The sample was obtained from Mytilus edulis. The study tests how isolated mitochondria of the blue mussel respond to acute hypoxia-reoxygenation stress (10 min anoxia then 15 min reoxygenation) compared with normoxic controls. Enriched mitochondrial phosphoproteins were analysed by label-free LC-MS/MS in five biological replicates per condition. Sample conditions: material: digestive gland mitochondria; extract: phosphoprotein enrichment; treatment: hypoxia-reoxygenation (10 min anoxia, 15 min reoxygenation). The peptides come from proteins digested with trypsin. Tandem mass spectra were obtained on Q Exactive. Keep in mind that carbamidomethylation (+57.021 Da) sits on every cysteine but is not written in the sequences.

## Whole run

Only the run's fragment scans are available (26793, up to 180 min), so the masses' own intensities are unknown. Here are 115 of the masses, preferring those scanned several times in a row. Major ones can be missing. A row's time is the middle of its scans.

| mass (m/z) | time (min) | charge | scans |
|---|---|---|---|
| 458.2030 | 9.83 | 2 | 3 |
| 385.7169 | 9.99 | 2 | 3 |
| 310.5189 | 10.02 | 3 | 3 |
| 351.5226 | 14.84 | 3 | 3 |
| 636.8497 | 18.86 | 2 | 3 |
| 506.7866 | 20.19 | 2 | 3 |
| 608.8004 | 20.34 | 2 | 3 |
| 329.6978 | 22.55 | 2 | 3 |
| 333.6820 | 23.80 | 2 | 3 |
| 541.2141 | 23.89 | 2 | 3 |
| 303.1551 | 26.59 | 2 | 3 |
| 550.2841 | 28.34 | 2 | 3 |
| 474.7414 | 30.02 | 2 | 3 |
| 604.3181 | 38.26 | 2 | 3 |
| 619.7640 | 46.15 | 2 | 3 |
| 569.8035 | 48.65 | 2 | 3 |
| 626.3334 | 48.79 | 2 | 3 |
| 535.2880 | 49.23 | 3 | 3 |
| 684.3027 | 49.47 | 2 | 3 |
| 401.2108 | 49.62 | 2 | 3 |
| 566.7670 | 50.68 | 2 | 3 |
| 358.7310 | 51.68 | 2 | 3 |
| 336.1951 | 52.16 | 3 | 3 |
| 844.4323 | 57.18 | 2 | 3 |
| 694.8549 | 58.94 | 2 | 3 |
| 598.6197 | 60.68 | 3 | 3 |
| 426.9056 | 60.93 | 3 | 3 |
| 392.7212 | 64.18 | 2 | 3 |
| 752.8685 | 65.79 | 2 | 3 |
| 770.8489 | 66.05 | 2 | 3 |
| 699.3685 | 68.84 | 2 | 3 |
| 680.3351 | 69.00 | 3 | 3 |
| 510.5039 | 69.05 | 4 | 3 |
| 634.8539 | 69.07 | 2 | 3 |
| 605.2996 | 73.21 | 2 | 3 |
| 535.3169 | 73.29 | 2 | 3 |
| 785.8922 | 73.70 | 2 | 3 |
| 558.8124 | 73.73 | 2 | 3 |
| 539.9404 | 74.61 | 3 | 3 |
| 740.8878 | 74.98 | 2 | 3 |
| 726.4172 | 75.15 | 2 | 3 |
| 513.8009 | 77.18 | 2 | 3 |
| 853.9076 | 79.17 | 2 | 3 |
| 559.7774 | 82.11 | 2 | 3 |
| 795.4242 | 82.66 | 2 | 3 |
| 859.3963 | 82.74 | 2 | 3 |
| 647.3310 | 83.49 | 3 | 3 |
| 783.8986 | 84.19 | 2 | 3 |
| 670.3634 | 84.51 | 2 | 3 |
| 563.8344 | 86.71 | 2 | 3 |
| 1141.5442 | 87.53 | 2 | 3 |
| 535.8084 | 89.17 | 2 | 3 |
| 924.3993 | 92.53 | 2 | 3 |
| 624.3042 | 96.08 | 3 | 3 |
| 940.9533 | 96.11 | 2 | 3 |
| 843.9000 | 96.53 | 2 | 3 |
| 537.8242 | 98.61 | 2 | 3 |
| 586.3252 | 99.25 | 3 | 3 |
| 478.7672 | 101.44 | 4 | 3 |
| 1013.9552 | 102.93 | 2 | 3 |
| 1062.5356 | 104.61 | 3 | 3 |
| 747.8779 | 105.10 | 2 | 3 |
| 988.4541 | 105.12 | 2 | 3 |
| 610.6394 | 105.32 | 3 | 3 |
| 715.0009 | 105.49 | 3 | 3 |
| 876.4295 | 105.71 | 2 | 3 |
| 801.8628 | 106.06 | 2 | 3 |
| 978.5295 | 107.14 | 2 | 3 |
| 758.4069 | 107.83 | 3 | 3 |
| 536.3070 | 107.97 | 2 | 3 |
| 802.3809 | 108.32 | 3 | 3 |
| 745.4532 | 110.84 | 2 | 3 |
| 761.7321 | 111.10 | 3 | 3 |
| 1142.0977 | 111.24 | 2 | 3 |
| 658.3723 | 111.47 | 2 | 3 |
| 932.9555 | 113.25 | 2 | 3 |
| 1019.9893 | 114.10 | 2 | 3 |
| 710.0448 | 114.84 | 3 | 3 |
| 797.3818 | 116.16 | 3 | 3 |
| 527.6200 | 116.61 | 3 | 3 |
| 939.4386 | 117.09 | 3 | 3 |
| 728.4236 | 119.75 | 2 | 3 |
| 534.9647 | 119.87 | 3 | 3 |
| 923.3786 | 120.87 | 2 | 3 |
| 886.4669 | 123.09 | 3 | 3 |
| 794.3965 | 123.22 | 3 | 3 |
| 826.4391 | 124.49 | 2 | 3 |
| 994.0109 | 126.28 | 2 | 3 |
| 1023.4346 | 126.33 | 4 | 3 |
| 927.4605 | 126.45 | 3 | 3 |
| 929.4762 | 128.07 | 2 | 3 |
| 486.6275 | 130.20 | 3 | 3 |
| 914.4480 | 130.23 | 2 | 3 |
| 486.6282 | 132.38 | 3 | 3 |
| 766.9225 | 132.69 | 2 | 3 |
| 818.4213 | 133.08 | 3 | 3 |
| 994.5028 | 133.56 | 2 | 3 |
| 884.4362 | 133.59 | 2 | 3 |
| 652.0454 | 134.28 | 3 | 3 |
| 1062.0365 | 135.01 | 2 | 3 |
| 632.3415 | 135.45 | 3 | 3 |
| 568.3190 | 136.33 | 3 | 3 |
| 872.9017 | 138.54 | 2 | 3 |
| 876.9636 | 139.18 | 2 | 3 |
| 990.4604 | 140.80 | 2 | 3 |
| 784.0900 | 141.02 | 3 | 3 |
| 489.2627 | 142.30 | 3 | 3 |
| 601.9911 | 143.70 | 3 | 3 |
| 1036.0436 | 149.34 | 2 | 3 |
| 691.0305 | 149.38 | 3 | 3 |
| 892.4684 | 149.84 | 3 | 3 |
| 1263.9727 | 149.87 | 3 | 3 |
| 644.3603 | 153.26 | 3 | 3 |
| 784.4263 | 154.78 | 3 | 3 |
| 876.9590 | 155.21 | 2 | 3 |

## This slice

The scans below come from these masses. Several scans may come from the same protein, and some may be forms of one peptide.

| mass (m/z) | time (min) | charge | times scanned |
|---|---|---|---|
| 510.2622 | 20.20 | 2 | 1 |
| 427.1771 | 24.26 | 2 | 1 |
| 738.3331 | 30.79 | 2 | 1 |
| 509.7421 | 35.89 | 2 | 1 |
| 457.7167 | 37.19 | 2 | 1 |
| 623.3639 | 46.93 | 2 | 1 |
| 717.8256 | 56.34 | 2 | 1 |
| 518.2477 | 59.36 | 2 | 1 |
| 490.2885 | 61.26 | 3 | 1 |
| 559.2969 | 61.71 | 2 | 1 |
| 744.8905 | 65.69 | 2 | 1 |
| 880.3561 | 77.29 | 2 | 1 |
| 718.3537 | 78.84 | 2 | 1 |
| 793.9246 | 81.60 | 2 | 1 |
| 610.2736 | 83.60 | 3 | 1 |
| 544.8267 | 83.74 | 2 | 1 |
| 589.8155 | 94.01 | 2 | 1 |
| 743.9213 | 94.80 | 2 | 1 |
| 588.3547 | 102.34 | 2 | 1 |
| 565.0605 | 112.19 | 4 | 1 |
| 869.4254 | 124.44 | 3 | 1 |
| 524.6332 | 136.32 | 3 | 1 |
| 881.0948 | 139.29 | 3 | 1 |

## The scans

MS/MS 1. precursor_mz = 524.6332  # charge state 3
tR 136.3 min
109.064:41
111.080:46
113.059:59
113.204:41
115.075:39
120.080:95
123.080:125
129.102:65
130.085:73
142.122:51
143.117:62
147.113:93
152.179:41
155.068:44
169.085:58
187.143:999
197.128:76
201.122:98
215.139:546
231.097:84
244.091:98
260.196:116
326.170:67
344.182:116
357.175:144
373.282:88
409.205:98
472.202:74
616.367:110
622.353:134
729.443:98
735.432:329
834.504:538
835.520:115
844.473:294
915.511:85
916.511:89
Ranked matches:
#1 LTLTEVADLNELLK, probability 99%
Annotated peaks: 187.143 y3(2+) | 215.139 b2 | 844.473 y7 | 357.175 int(LNE) | 260.196 y2 | 344.182 int(LTE) | 616.367 y5 | 729.443 y6 | 244.091 int(NE) | 147.113 y1 | 916.511 y8 isotope | 373.282 y3 | 915.511 y8 | 231.097 int(TE) | 197.128 b2-H2O | 472.202 int(DLNE) | 130.085 y1-NH3 | 326.170 int(LTE-H2O) | 129.102 y1-H2O

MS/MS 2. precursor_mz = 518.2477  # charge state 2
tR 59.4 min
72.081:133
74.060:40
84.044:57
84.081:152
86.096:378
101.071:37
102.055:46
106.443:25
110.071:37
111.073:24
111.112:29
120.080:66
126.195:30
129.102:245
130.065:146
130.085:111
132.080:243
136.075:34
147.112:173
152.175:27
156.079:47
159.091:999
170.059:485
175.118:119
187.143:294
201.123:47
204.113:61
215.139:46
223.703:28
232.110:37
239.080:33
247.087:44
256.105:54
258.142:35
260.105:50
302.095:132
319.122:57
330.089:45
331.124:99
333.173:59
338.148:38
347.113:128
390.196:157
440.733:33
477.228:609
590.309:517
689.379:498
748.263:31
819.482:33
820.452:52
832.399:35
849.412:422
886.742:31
Ranked matches:
#1 WCVISGGEK, probability 99%
Annotated peaks: 159.091 W immonium | 477.228 y5 | 590.309 y6 | 689.379 y7 | 849.412 y8 | 86.096 L/I immonium | 129.102 y1-H2O | 147.112 y1 | 390.196 y4 | 84.081 K-NH3 immonium | 72.081 V immonium | 347.113 b2 | 130.085 y1-NH3 | 331.124 int(SGGE) | 333.173 y3 | 319.122 a2 | 84.044 E-H2O immonium | 260.105 int(CV) | 201.123 int(IS) | 102.055 E immonium | 232.110 int(CV-CO) | 258.142 y2-H2O

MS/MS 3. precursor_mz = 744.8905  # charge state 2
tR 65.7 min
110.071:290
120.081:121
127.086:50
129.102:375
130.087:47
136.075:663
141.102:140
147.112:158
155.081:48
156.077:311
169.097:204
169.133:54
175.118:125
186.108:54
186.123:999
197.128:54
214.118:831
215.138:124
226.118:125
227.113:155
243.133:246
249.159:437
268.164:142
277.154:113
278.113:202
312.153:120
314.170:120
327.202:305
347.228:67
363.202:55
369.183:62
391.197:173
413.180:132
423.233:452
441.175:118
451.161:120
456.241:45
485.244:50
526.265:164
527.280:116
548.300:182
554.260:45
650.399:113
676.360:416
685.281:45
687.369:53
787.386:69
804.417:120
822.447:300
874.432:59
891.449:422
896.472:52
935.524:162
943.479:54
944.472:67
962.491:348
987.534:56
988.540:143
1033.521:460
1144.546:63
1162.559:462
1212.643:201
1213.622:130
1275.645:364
Ranked matches:
#1 NVIEAASQGASNSIK, probability 90%
Annotated peaks: 186.123 a2 | 214.118 b2 | 1162.559 y12 | 1033.521 y11 | 891.449 y9 | 676.360 y7 | 129.102 y1-H2O | 1275.645 y13 | 962.491 y10 | 327.202 b3 | 243.133 int(IE) | 548.300 y5 | 147.112 y1 | 215.138 int(IE-CO) | 314.170 int(IEA) | 804.417 y8 | 527.280 b5 | 787.386 y8-NH3 | 944.472 y10-H2O | 347.228 y3 | 1144.546 y12-H2O | 874.432 y9-NH3 | 130.087 y1-NH3 | 456.241 b4

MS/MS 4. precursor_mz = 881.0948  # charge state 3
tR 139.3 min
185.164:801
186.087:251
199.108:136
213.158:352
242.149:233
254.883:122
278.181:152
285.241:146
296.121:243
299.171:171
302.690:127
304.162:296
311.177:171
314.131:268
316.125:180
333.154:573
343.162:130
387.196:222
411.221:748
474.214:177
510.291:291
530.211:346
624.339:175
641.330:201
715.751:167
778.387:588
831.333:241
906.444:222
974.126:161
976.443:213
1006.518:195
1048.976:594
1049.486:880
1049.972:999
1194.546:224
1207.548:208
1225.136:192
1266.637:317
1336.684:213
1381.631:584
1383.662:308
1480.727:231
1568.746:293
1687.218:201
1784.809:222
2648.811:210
Ranked matches:
#1 VLQGFPTDTDSVDNFVQHMVTYK, probability 90%
Annotated peaks: 1049.486 y18(2+) isotope | 185.164 a2 | 411.221 y3 | 1048.976 y18(2+) | 778.387 y6 | 333.154 int(QGF) | 213.158 b2 | 510.291 y4 | 314.131 int(PTD) | 296.121 int(PTD-H2O) | 1480.727 y12 | 906.444 y7 | 641.330 y5 | 299.171 int(LQG)

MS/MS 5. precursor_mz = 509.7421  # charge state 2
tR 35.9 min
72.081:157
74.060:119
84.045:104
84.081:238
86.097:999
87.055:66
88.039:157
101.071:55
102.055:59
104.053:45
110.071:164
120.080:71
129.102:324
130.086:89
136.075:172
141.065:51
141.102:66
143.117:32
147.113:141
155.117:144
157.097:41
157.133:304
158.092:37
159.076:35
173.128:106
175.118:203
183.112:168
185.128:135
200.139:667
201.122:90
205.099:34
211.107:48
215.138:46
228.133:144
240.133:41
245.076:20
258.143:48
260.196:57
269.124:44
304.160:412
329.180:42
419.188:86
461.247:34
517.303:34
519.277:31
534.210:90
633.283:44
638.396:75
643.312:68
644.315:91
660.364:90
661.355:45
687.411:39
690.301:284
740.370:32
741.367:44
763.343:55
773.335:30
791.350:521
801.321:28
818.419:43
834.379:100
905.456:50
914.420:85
Ranked matches:
#1 NLTGVDDER, probability 99%
Annotated peaks: 86.097 L/I immonium | 200.139 a2 | 791.350 y7 | 304.160 y2 | 129.102 int(GV-CO) | 690.301 y6 | 175.118 y1 | 72.081 V immonium | 88.039 D immonium | 228.133 b2 | 74.060 T immonium | 84.045 E-H2O immonium | 534.210 y4 | 419.188 y3 | 87.055 a1 | 102.055 E immonium | 141.065 int(TG-H2O) | 211.107 b2-NH3 | 258.143 int(TGV) | 215.138 int(LT) | 633.283 y5 | 329.180 b3 | 157.097 int(GV) | 240.133 int(TGV-H2O) | 158.092 y1-NH3 | 159.076 int(TG) | 773.335 y7-H2O | 245.076 int(DE)

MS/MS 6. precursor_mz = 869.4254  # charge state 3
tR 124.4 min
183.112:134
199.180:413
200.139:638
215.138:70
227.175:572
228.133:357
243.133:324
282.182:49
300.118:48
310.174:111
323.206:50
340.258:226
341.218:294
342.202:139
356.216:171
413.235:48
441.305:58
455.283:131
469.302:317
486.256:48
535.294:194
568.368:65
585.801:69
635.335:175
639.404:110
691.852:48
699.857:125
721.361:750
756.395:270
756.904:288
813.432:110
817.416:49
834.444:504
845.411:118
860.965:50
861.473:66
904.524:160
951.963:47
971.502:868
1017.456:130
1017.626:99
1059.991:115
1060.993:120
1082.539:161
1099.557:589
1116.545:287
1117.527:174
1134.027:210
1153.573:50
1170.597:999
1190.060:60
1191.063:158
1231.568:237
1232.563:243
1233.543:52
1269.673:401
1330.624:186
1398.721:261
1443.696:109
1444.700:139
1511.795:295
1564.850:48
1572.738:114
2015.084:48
Ranked matches:
#1 NLLFTDTTQELVDVGDRDTYYK, probability 99%
Annotated peaks: 200.139 a2 | 228.133 b2 | 341.218 b3 | 1116.545 y9 | 1232.563 y10 isotope | 1231.568 y10 | 1330.624 y11 | 342.202 int(ELV) | 1444.700 y12 isotope | 1017.456 y8 | 845.411 y6 | 1059.991 y18(2+) | 1572.738 y13 | 310.174 y2 | 1443.696 y12 | 1190.060 y20(2+) | 323.206 b3-H2O | 951.963 y16(2+)
Probably mixed in: LILEVAQHLGENFVR (2+, m/z 869.49): 227.175 b2 | 340.258 b3 | 469.302 b4 | 535.294 y4 | 568.368 b5 | 639.404 b6 | 721.361 y6 | 834.444 y7 | 904.524 b8 | 971.502 y8 | 1099.557 y9 | 1170.597 y10 | 1269.673 y11 | 1511.795 y13

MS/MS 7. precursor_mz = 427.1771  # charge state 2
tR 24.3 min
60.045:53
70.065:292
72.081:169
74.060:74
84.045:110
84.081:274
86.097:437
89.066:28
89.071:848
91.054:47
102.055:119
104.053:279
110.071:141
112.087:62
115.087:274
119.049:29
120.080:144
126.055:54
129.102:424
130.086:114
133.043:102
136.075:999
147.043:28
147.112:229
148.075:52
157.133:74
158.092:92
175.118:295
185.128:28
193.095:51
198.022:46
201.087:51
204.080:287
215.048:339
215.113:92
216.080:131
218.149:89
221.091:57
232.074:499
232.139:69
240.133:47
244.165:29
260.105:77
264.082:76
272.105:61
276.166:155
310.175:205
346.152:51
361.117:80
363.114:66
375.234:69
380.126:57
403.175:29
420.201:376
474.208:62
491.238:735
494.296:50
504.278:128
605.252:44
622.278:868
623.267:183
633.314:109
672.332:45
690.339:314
Ranked matches:
#1 ACMAGMGR, probability 99%
Annotated peaks: 622.278 y6 | 491.238 y5 | 232.074 b2 | 420.201 y4 | 175.118 y1 | 204.080 a2 | 104.053 M immonium | 133.043 C(cam) immonium | 158.092 y1-NH3 | 215.113 y2-NH3 | 260.105 int(MAG) | 232.139 y2 | 363.114 b3 | 112.087 R-NH3 immonium | 474.208 y5-NH3 | 346.152 y3-NH3 | 605.252 y6-NH3 | 403.175 y4-NH3

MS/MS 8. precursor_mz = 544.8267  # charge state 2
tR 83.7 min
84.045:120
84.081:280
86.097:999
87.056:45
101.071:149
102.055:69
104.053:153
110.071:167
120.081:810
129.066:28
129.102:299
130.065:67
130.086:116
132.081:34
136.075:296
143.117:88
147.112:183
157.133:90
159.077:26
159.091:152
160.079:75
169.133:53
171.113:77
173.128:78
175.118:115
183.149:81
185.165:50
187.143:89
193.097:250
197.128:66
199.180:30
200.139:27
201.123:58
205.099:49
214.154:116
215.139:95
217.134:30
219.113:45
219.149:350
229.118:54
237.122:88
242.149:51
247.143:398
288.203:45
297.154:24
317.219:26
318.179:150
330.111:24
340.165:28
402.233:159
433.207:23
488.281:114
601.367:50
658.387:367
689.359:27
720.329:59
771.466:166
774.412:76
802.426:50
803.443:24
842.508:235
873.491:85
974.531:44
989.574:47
Ranked matches:
#1 VFAIGIGNGIK, probability 99%
Annotated peaks: 86.097 L/I immonium | 120.081 F immonium | 247.143 b2 | 658.387 b7 | 219.149 a2 | 129.102 y1-H2O | 84.081 K-NH3 immonium | 842.508 y9 | 147.112 y1 | 771.466 y8 | 318.179 b3 | 130.086 y1-NH3 | 488.281 b5 | 143.117 int(IG-CO) | 171.113 int(IG) | 242.149 int(AIG) | 601.367 b6 | 989.574 y10 | 87.056 N immonium | 219.113 int(FA) | 317.219 y3

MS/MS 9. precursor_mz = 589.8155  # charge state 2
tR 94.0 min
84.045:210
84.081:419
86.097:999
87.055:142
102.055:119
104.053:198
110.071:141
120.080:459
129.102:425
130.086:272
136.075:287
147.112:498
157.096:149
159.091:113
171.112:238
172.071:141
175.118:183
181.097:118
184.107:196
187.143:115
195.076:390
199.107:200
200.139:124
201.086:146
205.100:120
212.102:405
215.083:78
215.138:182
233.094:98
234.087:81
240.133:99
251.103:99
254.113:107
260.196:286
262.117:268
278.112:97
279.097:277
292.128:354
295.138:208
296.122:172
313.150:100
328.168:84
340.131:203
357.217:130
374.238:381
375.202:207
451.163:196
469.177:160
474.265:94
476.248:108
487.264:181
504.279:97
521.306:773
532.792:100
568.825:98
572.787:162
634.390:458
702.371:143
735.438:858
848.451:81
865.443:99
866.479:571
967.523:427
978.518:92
Ranked matches:
#1 NPTMTLFNLK, probability 99%
Annotated peaks: 86.097 L/I immonium | 735.438 y6 | 521.306 y4 | 866.479 y7 | 147.112 y1 | 120.080 F immonium | 634.390 y5 | 967.523 y8 | 129.102 y1-H2O | 84.081 K-NH3 immonium | 212.102 b2 | 195.076 b2-NH3 | 374.238 y3 | 260.196 y2 | 130.086 y1-NH3 | 262.117 int(FN) | 171.112 int(PT-CO) | 295.138 b3-H2O | 375.202 int(LFN) | 199.107 int(PT) | 104.053 M immonium | 184.107 a2 | 215.138 int(TL) | 296.122 b3-NH3 | 87.055 a1 | 205.100 int(TM-CO) | 181.097 int(PT-H2O) | 187.143 int(TL-CO) | 476.248 int(TLFN) | 532.792 y9(2+) | 313.150 b3 | 233.094 int(TM) | 504.279 y4-NH3 | 215.083 int(TM-H2O)

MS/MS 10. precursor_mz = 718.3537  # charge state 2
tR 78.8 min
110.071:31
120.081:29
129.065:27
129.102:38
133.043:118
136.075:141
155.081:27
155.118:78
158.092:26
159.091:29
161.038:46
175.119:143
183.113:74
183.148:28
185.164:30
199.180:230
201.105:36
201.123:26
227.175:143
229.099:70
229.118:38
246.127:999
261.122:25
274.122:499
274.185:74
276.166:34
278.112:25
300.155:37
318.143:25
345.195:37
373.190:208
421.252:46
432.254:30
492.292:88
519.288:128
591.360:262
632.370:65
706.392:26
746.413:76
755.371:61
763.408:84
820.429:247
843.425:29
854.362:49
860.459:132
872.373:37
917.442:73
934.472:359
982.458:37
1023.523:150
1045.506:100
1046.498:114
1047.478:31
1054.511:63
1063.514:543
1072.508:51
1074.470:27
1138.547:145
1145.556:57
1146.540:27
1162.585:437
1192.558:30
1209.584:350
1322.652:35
Ranked matches:
#1 CLVENGGDVAFVR, probability 99%
Annotated peaks: 246.127 a2 | 1063.514 y10 | 274.122 b2 | 1162.585 y11 | 934.472 y9 | 591.360 y5 | 820.429 y8 | 373.190 b3 | 175.119 y1 | 133.043 a1 | 1046.498 y10-NH3 | 1045.506 y10-H2O | 492.292 y4 | 763.408 y7 | 274.185 y2 | 917.442 y9-NH3 | 1145.556 y11-NH3 | 421.252 y3 | 229.118 int(VE) | 345.195 a3 | 120.081 F immonium | 201.123 int(VE-CO) | 706.392 y6 | 158.092 y1-NH3

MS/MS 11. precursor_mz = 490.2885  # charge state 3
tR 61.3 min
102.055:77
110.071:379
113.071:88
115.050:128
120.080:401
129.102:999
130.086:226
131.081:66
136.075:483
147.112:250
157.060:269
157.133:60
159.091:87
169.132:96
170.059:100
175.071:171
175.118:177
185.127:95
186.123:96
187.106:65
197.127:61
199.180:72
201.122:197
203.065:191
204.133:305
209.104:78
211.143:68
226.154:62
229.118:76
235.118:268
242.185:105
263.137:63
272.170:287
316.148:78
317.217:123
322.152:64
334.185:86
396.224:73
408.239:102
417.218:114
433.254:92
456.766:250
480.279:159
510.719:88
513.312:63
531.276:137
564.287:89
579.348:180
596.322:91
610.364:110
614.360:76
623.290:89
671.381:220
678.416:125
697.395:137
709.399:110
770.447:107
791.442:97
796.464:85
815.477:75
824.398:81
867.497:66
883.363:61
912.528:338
Ranked matches:
#1 SDILKPHVVYIGK, probability 99%
Annotated peaks: 129.102 y1-H2O | 136.075 Y immonium | 110.071 H immonium | 912.528 y8 | 204.133 y2 | 147.112 y1 | 456.766 y8(2+) | 130.086 y1-NH3 | 203.065 b2 | 579.348 y5 | 175.071 a2 | 480.279 y4 | 678.416 y6 | 317.217 y3 | 709.399 int(PHVVYI) | 408.239 y7(2+) | 791.442 b7 | 186.123 y2-H2O | 433.254 int(PHVV) | 334.185 int(PHV) | 316.148 b3 | 815.477 y7 | 396.224 b7(2+) | 187.106 y2-NH3

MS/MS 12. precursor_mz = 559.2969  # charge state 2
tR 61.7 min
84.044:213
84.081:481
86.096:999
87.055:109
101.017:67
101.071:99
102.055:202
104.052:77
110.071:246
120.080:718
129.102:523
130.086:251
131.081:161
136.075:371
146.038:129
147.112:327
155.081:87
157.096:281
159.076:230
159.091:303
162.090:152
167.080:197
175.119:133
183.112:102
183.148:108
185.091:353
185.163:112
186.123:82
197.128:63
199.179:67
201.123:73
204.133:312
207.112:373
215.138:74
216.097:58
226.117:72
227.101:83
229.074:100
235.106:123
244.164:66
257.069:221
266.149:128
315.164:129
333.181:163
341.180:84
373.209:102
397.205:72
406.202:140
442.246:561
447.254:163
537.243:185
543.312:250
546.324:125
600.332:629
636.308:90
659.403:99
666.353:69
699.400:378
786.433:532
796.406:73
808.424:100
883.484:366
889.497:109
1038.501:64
Ranked matches:
#1 FSPSVGPIEGK, probability 99%
Annotated peaks: 86.096 L/I immonium | 120.080 F immonium | 600.332 y6 | 442.246 y9(2+) | 786.433 y8 | 129.102 y1-H2O | 84.081 K-NH3 immonium | 699.400 y7 | 207.112 a2 | 883.484 y9 | 185.091 int(SP) | 147.112 y1 | 204.133 y2 | 157.096 int(VG) | 130.086 y1-NH3 | 543.312 y5 | 84.044 E-H2O immonium | 102.055 E immonium | 167.080 int(SP-H2O) | 315.164 y3-H2O | 235.106 b2 | 155.081 int(GP) | 341.180 int(PSVG) | 186.123 y2-H2O | 397.205 int(GPIE)

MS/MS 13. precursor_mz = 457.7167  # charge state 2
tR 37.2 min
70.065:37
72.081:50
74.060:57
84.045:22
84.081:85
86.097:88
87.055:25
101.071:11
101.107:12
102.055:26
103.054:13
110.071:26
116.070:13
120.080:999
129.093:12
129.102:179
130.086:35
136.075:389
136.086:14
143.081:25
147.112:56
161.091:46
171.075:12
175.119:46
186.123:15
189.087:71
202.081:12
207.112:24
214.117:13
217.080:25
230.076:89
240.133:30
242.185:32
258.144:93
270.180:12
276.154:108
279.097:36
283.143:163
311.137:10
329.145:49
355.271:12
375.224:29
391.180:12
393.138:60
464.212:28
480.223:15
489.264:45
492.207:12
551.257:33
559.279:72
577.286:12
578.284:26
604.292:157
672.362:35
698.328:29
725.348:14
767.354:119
Ranked matches:
#1 FYDNVEK, probability 99%
Annotated peaks: 120.080 F immonium | 136.075 Y immonium | 129.102 y1-H2O | 283.143 a2 | 604.292 y5 | 767.354 y6 | 276.154 y2 | 258.144 y2-H2O | 230.076 int(DN) | 84.081 K-NH3 immonium | 393.138 int(YDN) | 147.112 y1 | 72.081 V immonium | 329.145 int(DNV) | 489.264 y4 | 279.097 int(YD) | 130.086 y1-NH3 | 375.224 y3 | 102.055 E immonium | 87.055 N immonium | 84.045 E-H2O immonium | 186.123 int(NV-CO) | 214.117 int(NV) | 492.207 int(YDNV) | 202.081 int(DN-CO) | 101.107 K immonium | 311.137 b2

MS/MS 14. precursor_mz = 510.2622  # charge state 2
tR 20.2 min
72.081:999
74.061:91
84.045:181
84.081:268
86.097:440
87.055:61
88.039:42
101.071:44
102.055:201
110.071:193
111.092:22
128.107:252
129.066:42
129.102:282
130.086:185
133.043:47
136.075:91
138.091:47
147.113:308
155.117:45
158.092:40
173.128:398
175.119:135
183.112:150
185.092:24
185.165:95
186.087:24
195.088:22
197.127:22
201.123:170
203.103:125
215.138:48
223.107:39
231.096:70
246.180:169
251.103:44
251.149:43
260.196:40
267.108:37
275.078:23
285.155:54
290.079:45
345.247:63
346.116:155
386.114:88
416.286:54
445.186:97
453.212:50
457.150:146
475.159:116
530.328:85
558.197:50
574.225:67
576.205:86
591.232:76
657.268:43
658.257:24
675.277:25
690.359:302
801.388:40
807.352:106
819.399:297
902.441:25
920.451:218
Ranked matches:
#1 VTECNAVVK, probability 99%
Annotated peaks: 72.081 V immonium | 173.128 a2 | 147.113 y1 | 690.359 y6 | 819.399 y7 | 129.102 y1-H2O | 84.081 K-NH3 immonium | 920.451 y8 | 102.055 E immonium | 130.086 y1-NH3 | 84.045 E-H2O immonium | 201.123 b2 | 246.180 y2 | 346.116 int(CNA) | 183.112 b2-H2O | 203.103 int(TE-CO) | 475.159 int(ECNA) | 445.186 int(CNAV) | 74.061 T immonium | 530.328 y5 | 231.096 int(TE) | 345.247 y3 | 87.055 N immonium | 285.155 int(NAV) | 416.286 y4 | 133.043 C(cam) immonium | 290.079 int(EC) | 657.268 b6-H2O | 801.388 y7-H2O | 158.092 int(NA-CO) | 675.277 b6 | 902.441 y8-H2O | 186.087 int(NA) | 275.078 int(CN)

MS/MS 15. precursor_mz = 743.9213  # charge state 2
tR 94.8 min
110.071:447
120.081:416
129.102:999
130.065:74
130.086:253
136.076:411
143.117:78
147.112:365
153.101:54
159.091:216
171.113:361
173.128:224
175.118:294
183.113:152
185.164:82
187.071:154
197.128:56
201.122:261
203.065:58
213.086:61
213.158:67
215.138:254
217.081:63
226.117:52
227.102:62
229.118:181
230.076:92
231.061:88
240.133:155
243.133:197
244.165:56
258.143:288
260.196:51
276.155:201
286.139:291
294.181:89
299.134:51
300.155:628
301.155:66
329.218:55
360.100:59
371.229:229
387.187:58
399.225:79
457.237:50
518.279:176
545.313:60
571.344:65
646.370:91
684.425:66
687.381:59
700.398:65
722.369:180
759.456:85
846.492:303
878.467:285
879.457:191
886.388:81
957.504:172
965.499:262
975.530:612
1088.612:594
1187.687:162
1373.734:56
Ranked matches:
#1 LGEVLESLKLEEK, probability 99%
Annotated peaks: 129.102 y1-H2O | 300.155 b3 | 975.530 y8 | 1088.612 y9 | 147.112 y1 | 171.113 b2 | 846.492 y7 | 286.139 int(GEV) | 258.143 y2-H2O | 130.086 y1-NH3 | 371.229 y6-H2O(2+) | 276.155 y2 | 518.279 y4 | 1187.687 y10 | 646.370 y5 | 759.456 y6 | 399.225 b4 | 143.117 a2 | 687.381 y12(2+) | 387.187 y3-H2O | 1373.734 y12 | 329.218 int(SLK) | 153.101 b2-H2O

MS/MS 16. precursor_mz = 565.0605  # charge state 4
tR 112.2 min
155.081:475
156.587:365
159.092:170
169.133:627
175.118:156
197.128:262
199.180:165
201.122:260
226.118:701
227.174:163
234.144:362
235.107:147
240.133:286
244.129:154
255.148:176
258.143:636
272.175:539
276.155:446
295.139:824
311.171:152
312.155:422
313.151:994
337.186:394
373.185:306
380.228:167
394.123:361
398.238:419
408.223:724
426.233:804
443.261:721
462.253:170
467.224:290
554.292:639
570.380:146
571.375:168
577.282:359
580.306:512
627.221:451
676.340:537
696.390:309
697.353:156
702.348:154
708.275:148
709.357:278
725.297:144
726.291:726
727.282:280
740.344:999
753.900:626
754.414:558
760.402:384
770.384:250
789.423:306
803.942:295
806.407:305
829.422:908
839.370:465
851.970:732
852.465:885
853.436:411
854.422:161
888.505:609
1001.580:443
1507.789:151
Ranked matches: unidentified

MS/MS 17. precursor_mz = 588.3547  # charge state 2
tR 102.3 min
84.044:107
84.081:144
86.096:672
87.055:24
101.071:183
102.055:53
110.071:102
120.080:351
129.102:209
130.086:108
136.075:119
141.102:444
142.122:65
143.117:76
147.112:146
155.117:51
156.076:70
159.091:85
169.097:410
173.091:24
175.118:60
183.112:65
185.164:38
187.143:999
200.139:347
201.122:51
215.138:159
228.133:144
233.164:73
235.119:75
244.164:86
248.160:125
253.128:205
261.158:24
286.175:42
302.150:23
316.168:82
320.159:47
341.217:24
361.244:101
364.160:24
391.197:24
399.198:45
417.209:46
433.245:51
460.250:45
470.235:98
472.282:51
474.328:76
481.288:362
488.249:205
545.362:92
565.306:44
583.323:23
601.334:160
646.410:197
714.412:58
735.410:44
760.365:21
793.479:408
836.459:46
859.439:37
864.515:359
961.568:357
Ranked matches:
#1 TIPAFTAILTK, probability 99%
Annotated peaks: 187.143 a2 | 86.096 L/I immonium | 141.102 int(PA-CO) | 169.097 int(PA) | 793.479 y7 | 481.288 y9(2+) | 864.515 y8 | 961.568 y9 | 120.080 F immonium | 129.102 y1-H2O | 488.249 int(PAFTA) | 646.410 y6 | 601.334 int(PAFTAI) | 215.138 b2 | 147.112 y1 | 84.081 K-NH3 immonium | 248.160 y2 | 130.086 y1-NH3 | 361.244 y3 | 545.362 y5 | 474.328 y4 | 472.282 y9-H2O(2+) | 433.245 int(FTAI) | 320.159 int(AFT) | 417.209 int(PAFT) | 286.175 int(TAI) | 391.197 int(AFTA) | 173.091 int(TA) | 302.150 int(AFT-H2O)

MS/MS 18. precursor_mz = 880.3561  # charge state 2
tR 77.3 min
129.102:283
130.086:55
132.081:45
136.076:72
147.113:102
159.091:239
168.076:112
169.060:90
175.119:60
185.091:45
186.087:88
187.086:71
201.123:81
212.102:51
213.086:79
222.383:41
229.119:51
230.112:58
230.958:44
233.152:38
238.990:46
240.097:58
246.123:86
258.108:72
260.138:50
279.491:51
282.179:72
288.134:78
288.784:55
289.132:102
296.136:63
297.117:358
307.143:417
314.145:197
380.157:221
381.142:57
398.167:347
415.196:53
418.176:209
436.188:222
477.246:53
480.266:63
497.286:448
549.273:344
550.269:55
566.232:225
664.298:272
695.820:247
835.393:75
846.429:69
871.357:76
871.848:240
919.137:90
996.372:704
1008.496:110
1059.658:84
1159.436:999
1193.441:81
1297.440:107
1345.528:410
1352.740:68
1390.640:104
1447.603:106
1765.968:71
Ranked matches:
#1 QGQTWYDGCDLECK, probability 99%
Annotated peaks: 1159.436 y9 | 996.372 y8 | 307.143 y2 | 1345.528 y10 | 297.117 b3-NH3 | 398.167 b4-NH3 | 549.273 y4 | 129.102 y1-H2O | 664.298 y5 | 871.848 precursor-NH3(2+) | 159.091 W immonium | 436.188 y3 | 418.176 y3-H2O | 314.145 b3 | 168.076 b2-H2O | 289.132 y2-H2O | 147.113 y1 | 169.060 b2-NH3 | 186.087 b2 | 1193.441 b10-H2O | 201.123 int(DL-CO) | 288.134 int(TW) | 871.357 precursor-H2O(2+) | 136.076 Y immonium | 296.136 b3-H2O | 230.112 int(QT) | 130.086 y1-NH3 | 415.196 b4 | 229.119 int(DL) | 212.102 int(QT-H2O) | 260.138 int(TW-CO)

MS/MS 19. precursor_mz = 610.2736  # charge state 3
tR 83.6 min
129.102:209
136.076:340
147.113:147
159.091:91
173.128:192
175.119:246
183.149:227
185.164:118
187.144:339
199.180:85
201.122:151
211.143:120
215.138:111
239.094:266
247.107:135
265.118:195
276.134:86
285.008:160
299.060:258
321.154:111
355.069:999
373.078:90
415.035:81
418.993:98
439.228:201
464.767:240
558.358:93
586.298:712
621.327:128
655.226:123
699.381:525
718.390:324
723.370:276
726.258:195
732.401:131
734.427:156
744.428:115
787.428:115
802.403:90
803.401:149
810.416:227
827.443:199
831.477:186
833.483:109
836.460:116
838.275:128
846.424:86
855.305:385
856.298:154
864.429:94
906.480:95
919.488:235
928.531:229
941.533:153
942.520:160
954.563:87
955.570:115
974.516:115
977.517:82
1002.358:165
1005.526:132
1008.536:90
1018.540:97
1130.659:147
Ranked matches:
#1 CNEHNAEFQIFTYR, probability 99%
Annotated peaks: 586.298 y4 | 699.381 y5 | 855.305 b7 | 136.076 Y immonium | 175.119 y1 | 810.416 y6-NH3 | 439.228 y3 | 827.443 y6 | 726.258 b6 | 1002.358 b8 | 838.275 b7-NH3 | 655.226 b5 | 974.516 y7 | 321.154 y2-NH3
Probably mixed in: EYPLCAVQLK (2+, m/z 610.82): 147.113 y1 | 558.358 y5 | 718.390 y6 | 831.477 y7 | 928.531 y8

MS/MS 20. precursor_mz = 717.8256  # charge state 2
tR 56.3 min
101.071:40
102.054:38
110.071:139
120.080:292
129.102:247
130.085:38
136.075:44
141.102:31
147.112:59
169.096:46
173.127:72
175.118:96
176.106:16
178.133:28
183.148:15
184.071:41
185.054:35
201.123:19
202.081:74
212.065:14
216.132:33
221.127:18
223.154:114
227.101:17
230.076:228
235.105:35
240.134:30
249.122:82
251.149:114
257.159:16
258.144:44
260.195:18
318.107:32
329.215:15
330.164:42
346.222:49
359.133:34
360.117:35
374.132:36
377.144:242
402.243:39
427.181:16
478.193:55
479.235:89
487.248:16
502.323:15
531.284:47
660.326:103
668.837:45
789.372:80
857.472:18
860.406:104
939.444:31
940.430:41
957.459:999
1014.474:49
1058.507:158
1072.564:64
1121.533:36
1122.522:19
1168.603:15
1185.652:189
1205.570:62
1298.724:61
Ranked matches:
#1 NDFTPAEEEQVR, probability 99%
Annotated peaks: 957.459 y8 | 120.080 F immonium | 377.144 b3 | 230.076 b2 | 1058.507 y9 | 860.406 y7 | 660.326 y5 | 175.118 y1 | 479.235 y8(2+) | 249.122 int(FT) | 789.372 y6 | 202.081 a2 | 1205.570 y10 | 478.193 b4 | 531.284 y4 | 169.096 int(PA) | 940.430 y8-NH3 | 101.071 Q immonium | 402.243 y3 | 102.054 E immonium | 360.117 b3-NH3 | 359.133 b3-H2O | 141.102 int(PA-CO) | 939.444 y8-H2O | 221.127 int(FT-CO) | 427.181 int(PAEE) | 257.159 y2-NH3 | 212.065 b2-H2O

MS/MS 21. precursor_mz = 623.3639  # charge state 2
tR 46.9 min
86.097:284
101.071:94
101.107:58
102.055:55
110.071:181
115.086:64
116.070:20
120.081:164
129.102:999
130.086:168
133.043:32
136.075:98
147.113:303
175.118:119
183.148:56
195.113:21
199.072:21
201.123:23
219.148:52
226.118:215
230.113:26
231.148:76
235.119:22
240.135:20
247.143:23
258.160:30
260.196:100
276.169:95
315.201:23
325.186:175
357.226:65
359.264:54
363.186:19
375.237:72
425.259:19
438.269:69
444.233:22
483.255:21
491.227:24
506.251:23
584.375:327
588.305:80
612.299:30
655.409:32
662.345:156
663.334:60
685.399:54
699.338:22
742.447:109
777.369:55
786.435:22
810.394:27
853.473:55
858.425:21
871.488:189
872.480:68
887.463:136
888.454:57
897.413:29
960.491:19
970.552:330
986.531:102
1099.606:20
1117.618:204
Ranked matches:
#1 KFVESAPQVIK, probability 99%
Annotated peaks: 129.102 y1-H2O | 970.552 y9 | 584.375 y5 | 147.113 y1 | 86.097 L/I immonium | 226.118 int(PQ) | 1117.618 y10 | 871.488 y8 | 325.186 int(PQV) | 130.086 y1-NH3 | 120.081 F immonium | 662.345 b6 | 887.463 b8 | 742.447 y7 | 986.531 b9 | 260.196 y2 | 276.169 b2 | 101.071 Q immonium | 375.237 b3 | 438.269 int(PQVI) | 357.226 b3-H2O | 101.107 a1 | 853.473 y8-H2O | 102.055 E immonium | 359.264 y3 | 219.148 int(FV-CO) | 655.409 y6 | 258.160 b2-H2O | 247.143 int(FV) | 444.233 b8(2+) | 1099.606 b10

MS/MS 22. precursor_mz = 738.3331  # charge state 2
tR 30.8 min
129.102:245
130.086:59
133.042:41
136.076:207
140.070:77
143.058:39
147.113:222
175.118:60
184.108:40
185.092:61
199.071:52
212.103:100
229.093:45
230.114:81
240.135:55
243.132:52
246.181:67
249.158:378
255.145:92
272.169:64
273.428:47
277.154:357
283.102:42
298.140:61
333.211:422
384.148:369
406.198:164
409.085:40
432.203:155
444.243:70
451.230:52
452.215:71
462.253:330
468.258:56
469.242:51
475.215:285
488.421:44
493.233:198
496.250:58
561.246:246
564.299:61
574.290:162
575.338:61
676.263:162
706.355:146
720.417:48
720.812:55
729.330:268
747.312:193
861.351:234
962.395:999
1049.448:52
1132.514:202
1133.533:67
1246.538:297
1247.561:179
Ranked matches:
#1 QTNGITNADECPR, probability 99%
Annotated peaks: 962.395 y8 | 384.148 b4-NH3 | 1246.538 y11 | 729.330 precursor-H2O(2+) | 561.246 y4 | 861.351 y7 | 1132.514 y10 | 747.312 y6 | 676.263 y5 | 432.203 y3 | 212.103 b2-H2O | 255.145 y2-NH3 | 230.114 b2 | 272.169 y2 | 175.118 y1 | 496.250 b5-H2O | 133.042 C(cam) immonium

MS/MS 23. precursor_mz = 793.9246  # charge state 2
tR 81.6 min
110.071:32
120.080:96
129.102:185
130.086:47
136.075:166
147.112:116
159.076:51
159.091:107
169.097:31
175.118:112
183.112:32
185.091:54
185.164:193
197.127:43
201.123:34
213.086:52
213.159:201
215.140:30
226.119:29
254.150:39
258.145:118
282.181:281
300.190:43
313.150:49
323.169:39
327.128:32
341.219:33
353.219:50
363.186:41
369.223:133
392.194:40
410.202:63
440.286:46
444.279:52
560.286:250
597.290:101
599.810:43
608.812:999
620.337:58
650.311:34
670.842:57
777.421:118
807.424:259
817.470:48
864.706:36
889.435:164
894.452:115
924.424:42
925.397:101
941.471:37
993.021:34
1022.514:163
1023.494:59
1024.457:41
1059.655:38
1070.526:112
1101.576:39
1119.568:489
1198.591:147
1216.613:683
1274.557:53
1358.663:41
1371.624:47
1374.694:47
Ranked matches:
#1 VLSAPPGASPISFSEK, probability 99%
Annotated peaks: 608.812 y12(2+) | 1216.613 y12 | 1119.568 y11 | 282.181 b3-H2O | 807.424 y7 | 560.286 y11(2+) | 213.159 b2 | 185.164 a2 | 129.102 y1-H2O | 1022.514 y10 | 1198.591 y12-H2O | 258.145 y2-H2O | 147.112 y1 | 894.452 y8 | 597.290 y5 | 120.080 F immonium | 410.202 int(PPGAS) | 185.091 int(SP) | 159.076 int(SA) | 353.219 b4-H2O | 313.150 int(PGAS) | 1374.694 y14 | 130.086 y1-NH3 | 300.190 b3 | 599.810 y12-H2O(2+) | 363.186 y3 | 323.169 int(APPG) | 201.123 int(LS) | 183.112 int(LS-H2O) | 169.097 int(AP) | 226.119 int(PGA)

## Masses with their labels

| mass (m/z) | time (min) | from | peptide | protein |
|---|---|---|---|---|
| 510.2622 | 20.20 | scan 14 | VTECNAVVK | MFI2 (A0A8S3SAT8) |
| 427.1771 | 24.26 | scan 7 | ACMAGMGR | MFI2 (A0A8S3SAT8) |
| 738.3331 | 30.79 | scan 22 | QTNGITNADECPR | Hepatocyte growth factor receptor (A0A8S3PRS7) |
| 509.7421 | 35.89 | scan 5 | NLTGVDDER | SHP1 (A0A8S3TZW6) |
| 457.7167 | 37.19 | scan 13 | FYDNVEK | MFI2 (A0A8S3SAT8) |
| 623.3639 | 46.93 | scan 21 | KFVESAPQVIK | Large ribosomal subunit protein bL12m (A0A8S3SKF7) |
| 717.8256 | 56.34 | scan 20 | NDFTPAEEEQVR | SKP1 (A0A8S3S9C3) |
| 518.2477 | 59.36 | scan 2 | WCVISGGEK | MFI2 (A0A8S3SAT8) |
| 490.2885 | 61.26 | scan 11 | SDILKPHVVYIGK | Thioredoxin domain-containing protein (A0A8S3T5W7) |
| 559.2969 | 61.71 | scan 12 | FSPSVGPIEGK | Hepatocyte growth factor receptor (A0A8S3PRS7) |
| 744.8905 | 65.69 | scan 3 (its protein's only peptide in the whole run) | NVIEAASQGASNSIK | SLC28A (A0A8S3TF34) (rests on one peptide) |
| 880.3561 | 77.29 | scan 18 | QGQTWYDGCDLECK | COL6A (A0A8S3QWQ5) |
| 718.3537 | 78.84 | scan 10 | CLVENGGDVAFVR | MFI2 (A0A8S3SAT8) |
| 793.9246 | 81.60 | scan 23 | VLSAPPGASPISFSEK | alanine--glyoxylate transaminase (A0A8S3T2C7) |
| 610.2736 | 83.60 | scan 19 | CNEHNAEFQIFTYR | Thioredoxin domain-containing protein (A0A8S3T5W7) |
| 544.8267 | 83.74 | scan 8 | VFAIGIGNGIK | COL6A (A0A8S3QWQ5) |
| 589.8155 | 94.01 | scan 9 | NPTMTLFNLK | MFI2 (A0A8S3SAT8) |
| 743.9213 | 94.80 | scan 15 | LGEVLESLKLEEK | C1q domain-containing protein (A0A8S3RZF7) |
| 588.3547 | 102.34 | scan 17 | TIPAFTAILTK | C1q domain-containing protein (A0A8S3RZF7) |
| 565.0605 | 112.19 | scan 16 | unlabelled | - |
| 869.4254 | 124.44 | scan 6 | NLLFTDTTQELVDVGDRDTYYK | MFI2 (A0A8S3SAT8) |
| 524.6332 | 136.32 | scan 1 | LTLTEVADLNELLK | Large ribosomal subunit protein bL12m (A0A8S3SKF7) |
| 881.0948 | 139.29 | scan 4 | VLQGFPTDTDSVDNFVQHMVTYK | Hepatocyte growth factor receptor (A0A8S3PRS7) |

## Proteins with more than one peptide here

- Scans 1 and 21: 2 peptides of Large ribosomal subunit protein bL12m (MEDL_32114, A0A8S3SKF7). These scans cover residues 67-80 and 150-160 of its 185 residues.
- Scans 2, 6, 7, 9, 10, 13 and 14: 7 peptides of MFI2 (MEDL_31881, A0A8S3SAT8). These scans cover residues 77-85, 247-268, 274-280, 291-299, 382-391, 395-402 and 485-497 of its 627 residues.
- Scans 4, 12 and 22: 3 peptides of Hepatocyte growth factor receptor (MEDL_1022, A0A8S3PRS7). These scans cover residues 1308-1320, 1473-1483 and 1949-1971 of its 2207 residues.
- Scans 8 and 18: 2 peptides of COL6A (MEDL_15812, A0A8S3QWQ5). These scans cover residues 426-436 and 1494-1507 of its 2382 residues.
- Scans 11 and 19: 2 peptides of Thioredoxin domain-containing protein (MEDL_39395, A0A8S3T5W7). These scans cover residues 69-82 and 577-589 of its 864 residues.
- Scans 15 and 17: 2 peptides of C1q domain-containing protein (MEDL_25640, A0A8S3RZF7). These scans cover residues 70-82 and 117-127 of its 242 residues.